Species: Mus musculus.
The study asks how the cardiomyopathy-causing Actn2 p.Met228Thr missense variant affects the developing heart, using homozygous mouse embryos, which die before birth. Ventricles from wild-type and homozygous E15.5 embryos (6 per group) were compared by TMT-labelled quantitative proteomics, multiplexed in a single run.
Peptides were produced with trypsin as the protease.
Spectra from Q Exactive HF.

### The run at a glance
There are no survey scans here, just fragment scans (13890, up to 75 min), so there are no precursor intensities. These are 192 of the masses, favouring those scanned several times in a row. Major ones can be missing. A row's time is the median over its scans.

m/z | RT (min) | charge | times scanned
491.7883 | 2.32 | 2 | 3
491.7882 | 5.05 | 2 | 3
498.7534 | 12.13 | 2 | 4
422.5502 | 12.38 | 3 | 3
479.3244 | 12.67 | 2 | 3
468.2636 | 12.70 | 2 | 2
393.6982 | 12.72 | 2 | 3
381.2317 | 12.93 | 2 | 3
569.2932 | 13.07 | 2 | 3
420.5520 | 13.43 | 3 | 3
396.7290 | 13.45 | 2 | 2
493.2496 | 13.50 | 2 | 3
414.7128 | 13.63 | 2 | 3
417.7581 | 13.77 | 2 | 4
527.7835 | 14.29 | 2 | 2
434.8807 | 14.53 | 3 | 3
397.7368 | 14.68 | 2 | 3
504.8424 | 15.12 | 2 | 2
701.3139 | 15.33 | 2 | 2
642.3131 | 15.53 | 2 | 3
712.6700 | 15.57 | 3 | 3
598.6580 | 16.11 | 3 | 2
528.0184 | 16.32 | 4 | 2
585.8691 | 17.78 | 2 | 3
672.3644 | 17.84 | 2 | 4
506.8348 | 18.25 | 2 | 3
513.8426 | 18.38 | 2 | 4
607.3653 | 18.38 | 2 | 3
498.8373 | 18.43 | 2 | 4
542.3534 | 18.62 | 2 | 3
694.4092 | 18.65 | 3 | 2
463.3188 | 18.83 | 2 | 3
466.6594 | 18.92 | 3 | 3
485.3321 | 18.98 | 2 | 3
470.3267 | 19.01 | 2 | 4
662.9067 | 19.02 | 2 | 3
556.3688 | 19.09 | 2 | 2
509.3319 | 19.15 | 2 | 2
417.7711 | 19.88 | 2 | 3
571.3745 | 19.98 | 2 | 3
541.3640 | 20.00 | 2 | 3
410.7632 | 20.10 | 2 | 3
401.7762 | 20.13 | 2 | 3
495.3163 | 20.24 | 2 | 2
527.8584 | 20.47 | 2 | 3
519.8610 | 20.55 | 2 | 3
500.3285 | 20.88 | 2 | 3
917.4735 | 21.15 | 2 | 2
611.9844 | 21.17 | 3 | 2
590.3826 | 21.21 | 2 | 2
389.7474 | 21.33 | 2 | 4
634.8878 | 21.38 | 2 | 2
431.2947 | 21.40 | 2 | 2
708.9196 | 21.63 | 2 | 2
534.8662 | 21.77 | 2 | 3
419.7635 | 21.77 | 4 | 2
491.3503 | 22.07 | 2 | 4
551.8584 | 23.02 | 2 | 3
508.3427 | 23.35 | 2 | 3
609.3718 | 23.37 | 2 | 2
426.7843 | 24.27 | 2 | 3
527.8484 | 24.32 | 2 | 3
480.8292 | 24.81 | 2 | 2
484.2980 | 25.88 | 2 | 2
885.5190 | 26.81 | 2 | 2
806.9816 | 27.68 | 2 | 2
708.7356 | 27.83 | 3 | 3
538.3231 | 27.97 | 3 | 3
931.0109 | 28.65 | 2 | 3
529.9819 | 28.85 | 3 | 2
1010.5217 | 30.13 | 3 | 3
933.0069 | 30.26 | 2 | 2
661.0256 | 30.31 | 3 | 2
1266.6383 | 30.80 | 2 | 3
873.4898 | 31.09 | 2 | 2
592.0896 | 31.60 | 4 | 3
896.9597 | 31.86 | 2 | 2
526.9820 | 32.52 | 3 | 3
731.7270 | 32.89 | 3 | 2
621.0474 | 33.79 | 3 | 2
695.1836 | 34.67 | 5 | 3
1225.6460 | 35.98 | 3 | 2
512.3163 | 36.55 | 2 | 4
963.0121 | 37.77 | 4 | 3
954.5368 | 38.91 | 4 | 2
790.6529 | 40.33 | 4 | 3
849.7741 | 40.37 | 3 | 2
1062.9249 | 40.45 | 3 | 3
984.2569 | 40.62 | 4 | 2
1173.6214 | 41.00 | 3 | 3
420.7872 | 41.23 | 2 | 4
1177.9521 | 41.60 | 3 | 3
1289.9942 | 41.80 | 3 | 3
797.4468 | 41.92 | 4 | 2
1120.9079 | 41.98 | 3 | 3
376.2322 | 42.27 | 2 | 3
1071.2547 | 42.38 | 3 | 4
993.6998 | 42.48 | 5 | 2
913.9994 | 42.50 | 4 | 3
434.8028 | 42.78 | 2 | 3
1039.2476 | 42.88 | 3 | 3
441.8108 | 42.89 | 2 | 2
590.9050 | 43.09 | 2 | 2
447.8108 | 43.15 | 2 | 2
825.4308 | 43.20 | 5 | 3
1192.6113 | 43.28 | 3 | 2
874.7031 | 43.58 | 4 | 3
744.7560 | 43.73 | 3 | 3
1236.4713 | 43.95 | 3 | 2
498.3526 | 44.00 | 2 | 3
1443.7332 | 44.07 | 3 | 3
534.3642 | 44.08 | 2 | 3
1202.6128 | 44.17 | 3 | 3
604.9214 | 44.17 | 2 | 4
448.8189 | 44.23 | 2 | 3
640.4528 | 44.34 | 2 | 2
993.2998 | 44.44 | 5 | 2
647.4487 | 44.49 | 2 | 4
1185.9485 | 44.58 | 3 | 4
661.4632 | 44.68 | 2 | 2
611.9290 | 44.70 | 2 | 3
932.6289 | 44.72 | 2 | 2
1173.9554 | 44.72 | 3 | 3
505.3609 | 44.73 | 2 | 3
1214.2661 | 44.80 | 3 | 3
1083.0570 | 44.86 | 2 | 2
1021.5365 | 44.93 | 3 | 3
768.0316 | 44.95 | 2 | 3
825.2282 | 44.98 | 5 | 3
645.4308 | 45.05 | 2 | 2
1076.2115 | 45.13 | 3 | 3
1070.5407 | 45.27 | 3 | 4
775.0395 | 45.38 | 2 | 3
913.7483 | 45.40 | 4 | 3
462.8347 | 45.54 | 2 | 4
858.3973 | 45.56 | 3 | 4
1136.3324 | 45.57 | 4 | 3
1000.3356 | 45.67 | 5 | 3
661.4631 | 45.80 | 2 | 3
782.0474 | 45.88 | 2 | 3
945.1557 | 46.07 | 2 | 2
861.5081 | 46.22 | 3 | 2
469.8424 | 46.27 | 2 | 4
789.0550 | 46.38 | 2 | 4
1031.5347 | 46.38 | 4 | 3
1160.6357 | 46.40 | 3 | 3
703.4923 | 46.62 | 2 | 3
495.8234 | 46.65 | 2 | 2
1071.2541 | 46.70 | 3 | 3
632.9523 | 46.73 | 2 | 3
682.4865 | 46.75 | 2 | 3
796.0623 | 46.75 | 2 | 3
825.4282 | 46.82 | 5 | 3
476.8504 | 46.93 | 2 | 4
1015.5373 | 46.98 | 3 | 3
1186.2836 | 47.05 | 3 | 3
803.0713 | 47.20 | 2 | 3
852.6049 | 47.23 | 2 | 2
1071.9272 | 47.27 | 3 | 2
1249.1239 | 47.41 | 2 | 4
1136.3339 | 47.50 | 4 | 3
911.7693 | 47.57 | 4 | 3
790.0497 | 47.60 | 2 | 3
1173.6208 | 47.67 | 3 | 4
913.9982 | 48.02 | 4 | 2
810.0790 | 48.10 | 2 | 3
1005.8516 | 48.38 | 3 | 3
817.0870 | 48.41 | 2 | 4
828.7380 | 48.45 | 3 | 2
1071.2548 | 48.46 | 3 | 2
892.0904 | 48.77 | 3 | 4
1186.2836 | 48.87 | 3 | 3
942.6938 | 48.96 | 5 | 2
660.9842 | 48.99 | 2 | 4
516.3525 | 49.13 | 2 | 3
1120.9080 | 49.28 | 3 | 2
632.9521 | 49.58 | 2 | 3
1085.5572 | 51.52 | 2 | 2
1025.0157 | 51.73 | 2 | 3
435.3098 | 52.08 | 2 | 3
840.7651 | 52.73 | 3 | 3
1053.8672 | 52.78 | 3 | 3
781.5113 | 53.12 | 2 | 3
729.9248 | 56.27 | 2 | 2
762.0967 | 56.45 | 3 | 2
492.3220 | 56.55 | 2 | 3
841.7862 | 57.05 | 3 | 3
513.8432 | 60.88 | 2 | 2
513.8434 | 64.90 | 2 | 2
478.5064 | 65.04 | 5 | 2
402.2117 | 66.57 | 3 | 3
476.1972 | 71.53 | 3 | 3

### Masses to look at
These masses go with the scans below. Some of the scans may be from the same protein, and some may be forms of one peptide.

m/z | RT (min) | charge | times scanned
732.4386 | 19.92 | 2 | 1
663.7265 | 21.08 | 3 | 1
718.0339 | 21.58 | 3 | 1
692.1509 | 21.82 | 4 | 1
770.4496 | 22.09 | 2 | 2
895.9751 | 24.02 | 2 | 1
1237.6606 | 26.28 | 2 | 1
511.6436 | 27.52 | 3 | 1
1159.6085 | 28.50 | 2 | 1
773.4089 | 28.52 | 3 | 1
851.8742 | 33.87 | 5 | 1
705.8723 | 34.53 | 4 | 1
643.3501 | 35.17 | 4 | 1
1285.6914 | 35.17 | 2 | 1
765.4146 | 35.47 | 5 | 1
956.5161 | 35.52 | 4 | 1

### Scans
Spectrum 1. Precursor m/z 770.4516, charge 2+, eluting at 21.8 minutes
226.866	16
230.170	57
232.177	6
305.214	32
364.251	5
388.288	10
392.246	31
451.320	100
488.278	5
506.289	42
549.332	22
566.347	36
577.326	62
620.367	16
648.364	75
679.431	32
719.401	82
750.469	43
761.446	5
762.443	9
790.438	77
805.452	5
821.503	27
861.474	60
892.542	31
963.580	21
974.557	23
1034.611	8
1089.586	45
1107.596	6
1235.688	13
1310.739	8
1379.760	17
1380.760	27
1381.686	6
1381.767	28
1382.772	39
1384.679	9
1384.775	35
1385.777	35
Candidates:
- (tmtpro)-SNAAAAALDK(tmtpro) (0.99)
Source protein: Myosin-7 (Myh7, Q91Z83) (or a close relative)
Assignments:
ion	m/z
y1	451.320
y2	566.347
y3	679.431
y4	750.469
y5	821.503
y6	892.542
y7	963.580
y8	1034.611
b1	392.246
b2	506.289
b3	577.326
b4	648.364
b5	719.401
b6	790.438
b7	861.474
b8	974.557
b9	1089.586
b2-H2O	488.278
a1	364.251
a3	549.332
a4	620.367
a6	762.443
precursor-H2O^2	761.446
tag ion	305.214

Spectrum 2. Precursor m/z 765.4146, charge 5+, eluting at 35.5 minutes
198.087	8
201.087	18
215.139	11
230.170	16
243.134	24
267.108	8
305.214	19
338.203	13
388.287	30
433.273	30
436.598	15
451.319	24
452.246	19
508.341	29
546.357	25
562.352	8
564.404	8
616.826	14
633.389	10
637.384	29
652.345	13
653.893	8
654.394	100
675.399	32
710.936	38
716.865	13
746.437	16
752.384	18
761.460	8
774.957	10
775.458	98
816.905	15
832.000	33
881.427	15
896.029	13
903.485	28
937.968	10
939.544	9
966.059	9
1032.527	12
Candidates:
- (tmtpro)-QLEAEK(tmtpro)LELQSALEEAEASLEHEEGK(tmtpro) (0.99)
Source protein: Myosin-7 (Myh7, Q91Z83)
Assignments:
ion	m/z
y1	451.319
y2	508.341
y3	637.384
y5	903.485
y5^2	452.246
y6	1032.527
y8^2	616.826
y9^2	652.345
y10^2	716.865
y11^2	752.384
y12^2	816.905
y13^2	881.427
y14^2	937.968
b1	433.273
b2	546.357
b3	675.399
b4	746.437
b6^2	654.394
b7^2	710.936
b8^2	775.458
b9^2	832.000
b10^2	896.029
b11^2	939.544
b12-H2O^2	966.059
int EA	201.087
int LE-CO	215.139
int LE	243.134
int EH	267.108
int EK(tmtpro)	562.352
int AEK(tmtpro)	633.389
tag ion	305.214

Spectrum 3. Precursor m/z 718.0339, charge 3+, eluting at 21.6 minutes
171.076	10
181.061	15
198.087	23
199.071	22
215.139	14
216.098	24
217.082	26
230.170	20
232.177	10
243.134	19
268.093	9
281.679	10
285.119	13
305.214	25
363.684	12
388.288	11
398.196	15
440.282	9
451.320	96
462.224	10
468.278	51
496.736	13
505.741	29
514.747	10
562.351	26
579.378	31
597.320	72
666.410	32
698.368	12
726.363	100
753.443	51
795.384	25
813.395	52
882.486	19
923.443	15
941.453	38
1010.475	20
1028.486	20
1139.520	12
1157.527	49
Candidates:
- (tmtpro)-YEESQSELESSQK(tmtpro) (0.99)
Source protein: Myosin-7 (Myh7, Q91Z83) (or a close relative)
Assignments:
ion	m/z
y1	451.320
y2	579.378
y3	666.410
y4	753.443
y5	882.486
b1	468.278
b2	597.320
b3	726.363
b4	813.395
b5	941.453
b6	1028.486
b7	1157.527
y2-NH3	562.351
y2-NH3^2	281.679
b4-H2O	795.384
b5-H2O	923.443
b6-H2O	1010.475
b7-H2O	1139.520
a1	440.282
a3	698.368
int SQ-H2O	198.087
int ES-H2O	199.071
int EL-CO	215.139
int SQ	216.098
int ES	217.082
int EL	243.134
tag ion	305.214

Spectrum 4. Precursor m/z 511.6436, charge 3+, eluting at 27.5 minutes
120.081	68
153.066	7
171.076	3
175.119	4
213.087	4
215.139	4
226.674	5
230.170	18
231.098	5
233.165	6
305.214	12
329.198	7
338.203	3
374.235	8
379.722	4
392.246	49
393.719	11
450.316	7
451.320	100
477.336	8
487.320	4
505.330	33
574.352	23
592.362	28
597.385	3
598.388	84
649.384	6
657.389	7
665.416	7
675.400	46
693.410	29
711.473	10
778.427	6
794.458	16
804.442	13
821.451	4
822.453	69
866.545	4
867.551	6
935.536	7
Candidates:
- (tmtpro)-SLSTELFK(tmtpro) (0.50)
- (tmtpro)-SLSTEIFK(tmtpro) (0.50)
I/L variants: identical fragment masses.
Source protein: Myosin-7 (Myh7, Q91Z83) (or a close relative)
Assignments under the best match:
ion	m/z
y1	451.320
y2	598.388
y3	711.473
b1	392.246
b2	505.330
b3	592.362
b4	693.410
b5	822.453
b6	935.536
b2-H2O	487.320
b3-H2O	574.352
b4-H2O	675.400
b5-H2O	804.442
a2	477.336
a4	665.416
a5	794.458
int TE-H2O	213.087
int TE	231.098
imm(F)	120.081
tag ion	305.214

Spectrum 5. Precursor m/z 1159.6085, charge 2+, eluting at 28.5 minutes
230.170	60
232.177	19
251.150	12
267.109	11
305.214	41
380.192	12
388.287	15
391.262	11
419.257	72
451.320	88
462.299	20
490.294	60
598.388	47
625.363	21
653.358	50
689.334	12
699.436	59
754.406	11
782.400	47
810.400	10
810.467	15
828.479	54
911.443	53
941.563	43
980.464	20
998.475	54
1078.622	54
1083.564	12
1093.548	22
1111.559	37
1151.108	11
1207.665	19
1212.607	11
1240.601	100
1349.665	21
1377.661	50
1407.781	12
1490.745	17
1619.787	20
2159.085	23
Candidates:
- (tmtpro)-NAYEESLEHLETFK(tmtpro) (0.99)
Source protein: Myosin-7 (Myh7, Q91Z83) (or a close relative)
Assignments:
ion	m/z
y1	451.320
y2	598.388
y3	699.436
y4	828.479
y5	941.563
y6	1078.622
y7	1207.665
y9	1407.781
b1	419.257
b2	490.294
b3	653.358
b4	782.400
b5	911.443
b6	998.475
b7	1111.559
b8	1240.601
b9	1377.661
b9^2	689.334
b10	1490.745
b11	1619.787
b11^2	810.400
y4-H2O	810.467
b6-H2O	980.464
b7-H2O	1093.548
a1	391.262
a2	462.299
a3	625.363
a4	754.406
a7	1083.564
a8	1212.607
a9	1349.665
precursor-NH3^2	1151.108
int HL	251.150
int EH	267.109
int LEH	380.192
tag ion	305.214

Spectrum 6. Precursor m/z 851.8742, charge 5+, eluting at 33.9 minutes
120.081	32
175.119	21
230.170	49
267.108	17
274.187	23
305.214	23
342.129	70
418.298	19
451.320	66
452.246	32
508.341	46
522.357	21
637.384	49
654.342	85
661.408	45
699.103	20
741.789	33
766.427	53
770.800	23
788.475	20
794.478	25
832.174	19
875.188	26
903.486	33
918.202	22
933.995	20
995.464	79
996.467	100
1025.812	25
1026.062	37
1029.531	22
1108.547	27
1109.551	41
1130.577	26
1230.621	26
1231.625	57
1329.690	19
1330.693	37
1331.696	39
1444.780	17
Compared with scan 2, the neutral mass is about 432.30 Da heavier. The peaks in common include scan 2's y1, y2, y3, y5 and y5^2.
Candidates:
- (tmtpro)-K(tmtpro)QLEAEK(tmtpro)LELQSALEEAEASLEHEEGK(tmtpro) (0.98)
Source protein: Myosin-7 (Myh7, Q91Z83)
Assignments:
ion	m/z
y1	451.320
y2	508.341
y3	637.384
y4	766.427
y5	903.486
y5^2	452.246
b9^3	661.408
b10^3	699.103
b11^3	741.789
b12^3	770.800
b13^3	794.478
b14^3	832.174
b15^3	875.188
b16^3	918.202
tag ion	305.214
Another precursor seems to contribute: (tmtpro)-DFSPEDIIVTTFNNHIEVR, charge 3, m/z 850.78; its peaks: y1 175.119, y2 274.187, b3 654.342, b6 995.464, b7 1108.547, y10 1230.621, y11 1329.690

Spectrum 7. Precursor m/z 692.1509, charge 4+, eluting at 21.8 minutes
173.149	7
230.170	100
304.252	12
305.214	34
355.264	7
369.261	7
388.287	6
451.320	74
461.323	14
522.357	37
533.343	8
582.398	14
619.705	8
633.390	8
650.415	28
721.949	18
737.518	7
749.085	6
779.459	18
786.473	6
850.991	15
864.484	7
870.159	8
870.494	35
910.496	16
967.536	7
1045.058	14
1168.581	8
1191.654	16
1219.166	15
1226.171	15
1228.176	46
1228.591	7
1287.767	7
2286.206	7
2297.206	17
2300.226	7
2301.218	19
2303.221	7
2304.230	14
Candidates:
- (tmtpro)-K(tmtpro)LAEK(tmtpro)DEEMEQAK(tmtpro) (0.99)
Source protein: Myosin-7 (Myh7, Q91Z83) (or a close relative)
Assignments:
ion	m/z
y1	451.320
y2	522.357
y3	650.415
y4	779.459
y5	910.496
y7	1168.581
b1	737.518
b1^2	369.261
b3^2	461.323
b6^3	533.343
y3-NH3	633.390
tag ion	305.214

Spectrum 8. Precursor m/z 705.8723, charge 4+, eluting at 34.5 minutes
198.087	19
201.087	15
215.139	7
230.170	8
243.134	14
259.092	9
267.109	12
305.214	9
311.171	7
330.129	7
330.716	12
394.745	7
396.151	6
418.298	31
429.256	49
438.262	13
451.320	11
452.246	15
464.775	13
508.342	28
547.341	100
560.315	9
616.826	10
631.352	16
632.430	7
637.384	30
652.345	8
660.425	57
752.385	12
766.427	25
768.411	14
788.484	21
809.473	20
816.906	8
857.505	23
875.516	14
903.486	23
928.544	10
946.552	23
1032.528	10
Against scan 2, the neutral mass is about 1002.58 Da lighter. The peaks in common include scan 2's y3, y5, y5^2, y6, y8^2, y9^2, y11^2 and y12^2.
Candidates:
- (tmtpro)-LELQSALEEAEASLEHEEGK(tmtpro) (0.99)
Source protein: Myosin-7 (Myh7, Q91Z83) (or a close relative)
Assignments:
ion	m/z
y1	451.320
y2	508.342
y3	637.384
y4	766.427
y5	903.486
y5^2	452.246
y6	1032.528
y8^2	616.826
y9^2	652.345
y11^2	752.385
y12^2	816.906
b1	418.298
b2	547.341
b3	660.425
b4	788.484
b5	875.516
b6	946.552
b5-H2O	857.505
b6-H2O	928.544
a3	632.430
int EA	201.087
int EL-CO	215.139
int EL	243.134
int EE	259.092
int EH	267.109
int EEA	330.129
int EHE	396.151
tag ion	305.214

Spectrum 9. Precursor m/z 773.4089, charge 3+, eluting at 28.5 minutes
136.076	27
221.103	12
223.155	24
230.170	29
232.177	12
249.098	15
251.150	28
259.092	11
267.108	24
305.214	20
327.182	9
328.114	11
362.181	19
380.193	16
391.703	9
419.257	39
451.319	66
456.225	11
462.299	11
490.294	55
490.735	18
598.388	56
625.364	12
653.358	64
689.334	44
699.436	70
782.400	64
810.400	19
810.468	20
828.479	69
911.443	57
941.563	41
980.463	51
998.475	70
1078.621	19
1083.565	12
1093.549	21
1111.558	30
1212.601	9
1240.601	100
The same neutral mass as scan 5, at another charge and at about the same time. Shared peaks include scan 5's b9^2, b11^2, y1, y2, y3, y4, y5 and y6.
Candidates:
- (tmtpro)-NAYEESLEHLETFK(tmtpro) (0.99)
Source protein: Myosin-7 (Myh7, Q91Z83) (or a close relative)
Assignments:
ion	m/z
y1	451.319
y2	598.388
y3	699.436
y4	828.479
y5	941.563
y6	1078.621
b1	419.257
b2	490.294
b3	653.358
b4	782.400
b5	911.443
b6	998.475
b7	1111.558
b8	1240.601
b9^2	689.334
b11^2	810.400
y4-H2O	810.468
b6-H2O	980.463
b7-H2O	1093.549
a2	462.299
a3	625.364
a7	1083.565
a8	1212.601
int HL-CO	223.155
int EH-H2O	249.098
int HL	251.150
int EE	259.092
int EH	267.108
int LEH-H2O	362.181
int LEH	380.193
imm(Y)	136.076
tag ion	305.214

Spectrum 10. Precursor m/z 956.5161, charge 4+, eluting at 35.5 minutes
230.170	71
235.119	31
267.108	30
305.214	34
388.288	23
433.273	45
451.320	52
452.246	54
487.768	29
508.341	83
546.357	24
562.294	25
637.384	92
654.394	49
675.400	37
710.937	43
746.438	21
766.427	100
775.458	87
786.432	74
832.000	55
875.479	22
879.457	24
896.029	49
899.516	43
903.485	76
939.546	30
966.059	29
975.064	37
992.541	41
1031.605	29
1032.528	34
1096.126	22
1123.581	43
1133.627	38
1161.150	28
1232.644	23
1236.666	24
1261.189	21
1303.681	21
Same neutral mass as scan 2, at another charge and at about the same time. The peaks in common include that scan's b10^2, b11^2, y1, y2, y3, y5, y5^2 and y6.
Candidates:
- (tmtpro)-QLEAEK(tmtpro)LELQSALEEAEASLEHEEGK(tmtpro) (0.99)
Source protein: Myosin-7 (Myh7, Q91Z83)
Assignments:
ion	m/z
y1	451.320
y2	508.341
y3	637.384
y4	766.427
y5	903.485
y5^2	452.246
y6	1032.528
y8	1232.644
y9	1303.681
b1	433.273
b2	546.357
b3	675.400
b4	746.438
b5	875.479
b6^2	654.394
b7^2	710.937
b8^2	775.458
b9^2	832.000
b10^2	896.029
b11^2	939.546
b12^2	975.064
b13^2	1031.605
b14^2	1096.126
b12-H2O^2	966.059
int EH	267.108
tag ion	305.214

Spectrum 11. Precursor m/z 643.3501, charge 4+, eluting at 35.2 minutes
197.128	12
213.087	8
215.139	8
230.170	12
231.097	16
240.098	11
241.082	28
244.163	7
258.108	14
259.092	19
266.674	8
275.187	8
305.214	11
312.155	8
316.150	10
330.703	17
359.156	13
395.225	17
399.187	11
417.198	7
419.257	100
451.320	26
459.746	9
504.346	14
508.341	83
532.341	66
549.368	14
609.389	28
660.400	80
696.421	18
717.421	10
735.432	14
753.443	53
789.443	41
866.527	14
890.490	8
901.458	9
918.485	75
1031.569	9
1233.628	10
Candidates:
- (tmtpro)-NLQEEISDLTEQLGSTGK(tmtpro) (0.99)
Source protein: Myosin-7 (Myh7, Q91Z83)
Assignments:
ion	m/z
y1	451.320
y2	508.341
y3	609.389
y4	696.421
y5	753.443
y6	866.527
b1	419.257
b2	532.341
b3	660.400
b4	789.443
b5	918.485
b6	1031.569
b8	1233.628
y5-H2O	735.432
b5-NH3	901.458
a2	504.346
a5	890.490
int LT-H2O	197.128
int TE-H2O	213.087
int LT	215.139
int TE	231.097
int QE-H2O	240.098
int EE-H2O	241.082
int QE	258.108
int EE	259.092
int ISD	316.150
int TEQ	359.156
int SDLT	417.198
tag ion	305.214

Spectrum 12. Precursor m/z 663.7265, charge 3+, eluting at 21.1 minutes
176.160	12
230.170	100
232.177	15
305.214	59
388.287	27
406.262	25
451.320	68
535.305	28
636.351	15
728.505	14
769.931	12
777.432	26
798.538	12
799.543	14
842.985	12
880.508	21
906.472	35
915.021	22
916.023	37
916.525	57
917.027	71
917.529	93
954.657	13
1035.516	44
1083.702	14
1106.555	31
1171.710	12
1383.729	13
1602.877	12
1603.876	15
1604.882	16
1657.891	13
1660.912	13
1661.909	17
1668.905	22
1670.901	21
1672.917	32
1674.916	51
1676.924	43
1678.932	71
Candidates:
- (tmtpro)-TEELEEAK(tmtpro)K(tmtpro) (0.99)
Source protein: Myosin-7 (Myh7, Q91Z83) (or a close relative)
Assignments:
ion	m/z
y1	451.320
y3	954.657
y4	1083.702
b1	406.262
b2	535.305
b4	777.432
b5	906.472
b6	1035.516
b7	1106.555
b8^2	769.931
a3	636.351
tag ion	305.214

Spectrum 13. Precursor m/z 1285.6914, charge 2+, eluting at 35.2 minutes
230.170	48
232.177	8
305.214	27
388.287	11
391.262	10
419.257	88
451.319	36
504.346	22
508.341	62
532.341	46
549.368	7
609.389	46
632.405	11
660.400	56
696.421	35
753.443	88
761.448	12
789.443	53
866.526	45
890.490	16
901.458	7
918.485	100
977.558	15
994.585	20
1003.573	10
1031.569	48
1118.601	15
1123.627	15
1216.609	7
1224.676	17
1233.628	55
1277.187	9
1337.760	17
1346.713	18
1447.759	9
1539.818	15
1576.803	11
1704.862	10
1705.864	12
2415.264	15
Same neutral mass as scan 11, in a different charge state and at about the same time. Recurring here: that scan's b6, b8, y1, y2, y3, y4, y5 and y6.
Candidates:
- (tmtpro)-NLQEEISDLTEQLGSTGK(tmtpro) (0.99)
Source protein: Myosin-7 (Myh7, Q91Z83)
Assignments:
ion	m/z
y1	451.319
y2	508.341
y3	609.389
y4	696.421
y5	753.443
y6	866.526
y7	994.585
y8	1123.627
y9	1224.676
y10	1337.760
y12	1539.818
b1	419.257
b2	532.341
b3	660.400
b4	789.443
b5	918.485
b6	1031.569
b7	1118.601
b8	1233.628
b9	1346.713
b10	1447.759
b11	1576.803
b12	1704.862
y7-NH3	977.558
b5-NH3	901.458
b8-NH3	1216.609
a1	391.262
a2	504.346
a3	632.405
a4	761.448
a5	890.490
a6	1003.573
precursor-NH3^2	1277.187
tag ion	305.214
b12 isotope	1705.864

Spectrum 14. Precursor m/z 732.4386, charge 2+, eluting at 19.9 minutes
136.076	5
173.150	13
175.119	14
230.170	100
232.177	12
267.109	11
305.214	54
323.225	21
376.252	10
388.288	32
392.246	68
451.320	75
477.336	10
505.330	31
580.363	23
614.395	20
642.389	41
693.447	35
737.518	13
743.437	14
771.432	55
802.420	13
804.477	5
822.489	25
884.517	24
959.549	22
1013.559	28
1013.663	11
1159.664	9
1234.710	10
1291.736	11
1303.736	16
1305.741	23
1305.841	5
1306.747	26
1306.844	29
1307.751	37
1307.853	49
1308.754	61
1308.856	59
Candidates:
- (tmtpro)-SIHELEK(tmtpro) (0.99)
Source protein: Myosin-7 (Myh7, Q91Z83) (or a close relative)
Assignments:
ion	m/z
y1	451.320
y2	580.363
y3	693.447
y4	822.489
y5	959.549
b1	392.246
b2	505.330
b3	642.389
b4	771.432
b5	884.517
b6	1013.559
y4-H2O	804.477
a2	477.336
a3	614.395
a4	743.437
int HE	267.109
tag ion	305.214

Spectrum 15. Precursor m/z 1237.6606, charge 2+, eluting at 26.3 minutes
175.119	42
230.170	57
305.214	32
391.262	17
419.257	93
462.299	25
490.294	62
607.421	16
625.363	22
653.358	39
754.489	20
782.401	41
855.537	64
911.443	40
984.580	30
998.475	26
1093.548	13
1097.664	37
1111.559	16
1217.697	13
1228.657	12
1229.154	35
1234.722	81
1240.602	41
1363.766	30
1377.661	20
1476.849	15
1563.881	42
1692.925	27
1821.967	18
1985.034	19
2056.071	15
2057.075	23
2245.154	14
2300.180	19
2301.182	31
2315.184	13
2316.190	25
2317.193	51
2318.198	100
Compared with scan 9, this peptide measures about 156.10 Da heavier. The peaks in common include that scan's b1, b2, b3, b4, b5, b6, b7 and b8. Shifted by that mass: that scan's y1 to 607.421 (y2 here), y2 to 754.489 (y3 here), y3 to 855.537 (y4 here), y4 to 984.580 (y5 here), y5 to 1097.664 (y6 here).
Candidates:
- (tmtpro)-NAYEESLEHLETFK(tmtpro)R (0.99)
Source protein: Myosin-7 (Myh7, Q91Z83) (or a close relative)
Assignments:
ion	m/z
y1	175.119
y2	607.421
y3	754.489
y4	855.537
y5	984.580
y6	1097.664
y7	1234.722
y8	1363.766
y9	1476.849
y10	1563.881
y11	1692.925
y12	1821.967
y13	1985.034
y14	2056.071
b1	419.257
b2	490.294
b3	653.358
b4	782.401
b5	911.443
b6	998.475
b7	1111.559
b8	1240.602
b9	1377.661
y7-NH3	1217.697
b7-H2O	1093.548
a1	391.262
a2	462.299
a3	625.363
precursor-H2O^2	1228.657
precursor-NH3^2	1229.154
tag ion	305.214
y14 isotope	2057.075

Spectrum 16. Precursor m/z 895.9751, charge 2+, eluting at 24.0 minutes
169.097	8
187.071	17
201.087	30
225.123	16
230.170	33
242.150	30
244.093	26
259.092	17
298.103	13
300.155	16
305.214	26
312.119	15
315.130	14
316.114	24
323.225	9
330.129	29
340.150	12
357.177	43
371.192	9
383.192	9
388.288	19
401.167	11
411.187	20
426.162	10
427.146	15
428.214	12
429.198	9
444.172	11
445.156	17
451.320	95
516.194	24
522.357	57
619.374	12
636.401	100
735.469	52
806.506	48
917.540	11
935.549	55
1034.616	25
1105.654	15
Candidates:
- LQDAEEAVEAVNAK(tmtpro) (0.99)
Source protein: Myosin-7 (Myh7, Q91Z83) (or a close relative)
Assignments:
ion	m/z
y1	451.320
y2	522.357
y3	636.401
y4	735.469
y5	806.506
y6	935.549
y7	1034.616
y8	1105.654
b2	242.150
b3	357.177
b4	428.214
y3-NH3	619.374
y6-H2O	917.540
b2-NH3	225.123
b3-NH3	340.150
b4-NH3	411.187
int DA	187.071
int AE	201.087
int QD	244.093
int EE	259.092
int DAE-H2O	298.103
int EAV	300.155
int AEE-H2O	312.119
int QDA	315.130
int DAE	316.114
int AEE	330.129
int AVEA	371.192
int AEEA	401.167
int EEAV	429.198
int QDAE	444.172
int DAEE	445.156
tag ion	305.214

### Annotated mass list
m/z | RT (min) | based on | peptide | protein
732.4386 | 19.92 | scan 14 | (tmtpro)-SIHELEK(tmtpro) | Myh7 (or a close relative)
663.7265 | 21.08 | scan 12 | (tmtpro)-TEELEEAK(tmtpro)K(tmtpro) | Myh7 (or a close relative)
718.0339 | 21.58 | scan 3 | (tmtpro)-YEESQSELESSQK(tmtpro) | Myh7 (or a close relative)
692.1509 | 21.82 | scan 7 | (tmtpro)-K(tmtpro)LAEK(tmtpro)DEEMEQAK(tmtpro) | Myh7 (or a close relative)
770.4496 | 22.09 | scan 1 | (tmtpro)-SNAAAAALDK(tmtpro) | Myh7 (or a close relative)
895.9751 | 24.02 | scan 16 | LQDAEEAVEAVNAK(tmtpro) | Myh7 (or a close relative)
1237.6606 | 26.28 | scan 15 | (tmtpro)-NAYEESLEHLETFK(tmtpro)R | Myh7 (or a close relative)
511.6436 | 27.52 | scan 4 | (tmtpro)-SLSTELFK(tmtpro) (I or L uncertain) | Myh7 (or a close relative)
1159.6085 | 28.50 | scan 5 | (tmtpro)-NAYEESLEHLETFK(tmtpro) | Myh7 (or a close relative)
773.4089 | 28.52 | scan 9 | (tmtpro)-NAYEESLEHLETFK(tmtpro) | Myh7 (or a close relative)
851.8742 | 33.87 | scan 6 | (tmtpro)-K(tmtpro)QLEAEK(tmtpro)LELQSALEEAEASLEHEEGK(tmtpro) | Myh7
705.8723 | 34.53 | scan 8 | (tmtpro)-LELQSALEEAEASLEHEEGK(tmtpro) | Myh7 (or a close relative)
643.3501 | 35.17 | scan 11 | (tmtpro)-NLQEEISDLTEQLGSTGK(tmtpro) | Myh7
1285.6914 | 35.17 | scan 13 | (tmtpro)-NLQEEISDLTEQLGSTGK(tmtpro) | Myh7
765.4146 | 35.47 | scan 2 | (tmtpro)-QLEAEK(tmtpro)LELQSALEEAEASLEHEEGK(tmtpro) | Myh7
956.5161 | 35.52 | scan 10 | (tmtpro)-QLEAEK(tmtpro)LELQSALEEAEASLEHEEGK(tmtpro) | Myh7

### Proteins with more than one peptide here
- Scans 1, 2, 3, 4, 5, 6, 7, 8, 9, 10, 11, 12, 13, 14, 15 and 16: 13 peptides of Myosin-7 (Myh7, Q91Z83). These scans cover residues 1383-1391, 1397-1410, 1435-1444, 1460-1472, 1476-1483, 1486-1500, 1504-1528, 1531-1557 and 1575-1587 of its 1935 residues. 10 of the peptides could also come from a close relative.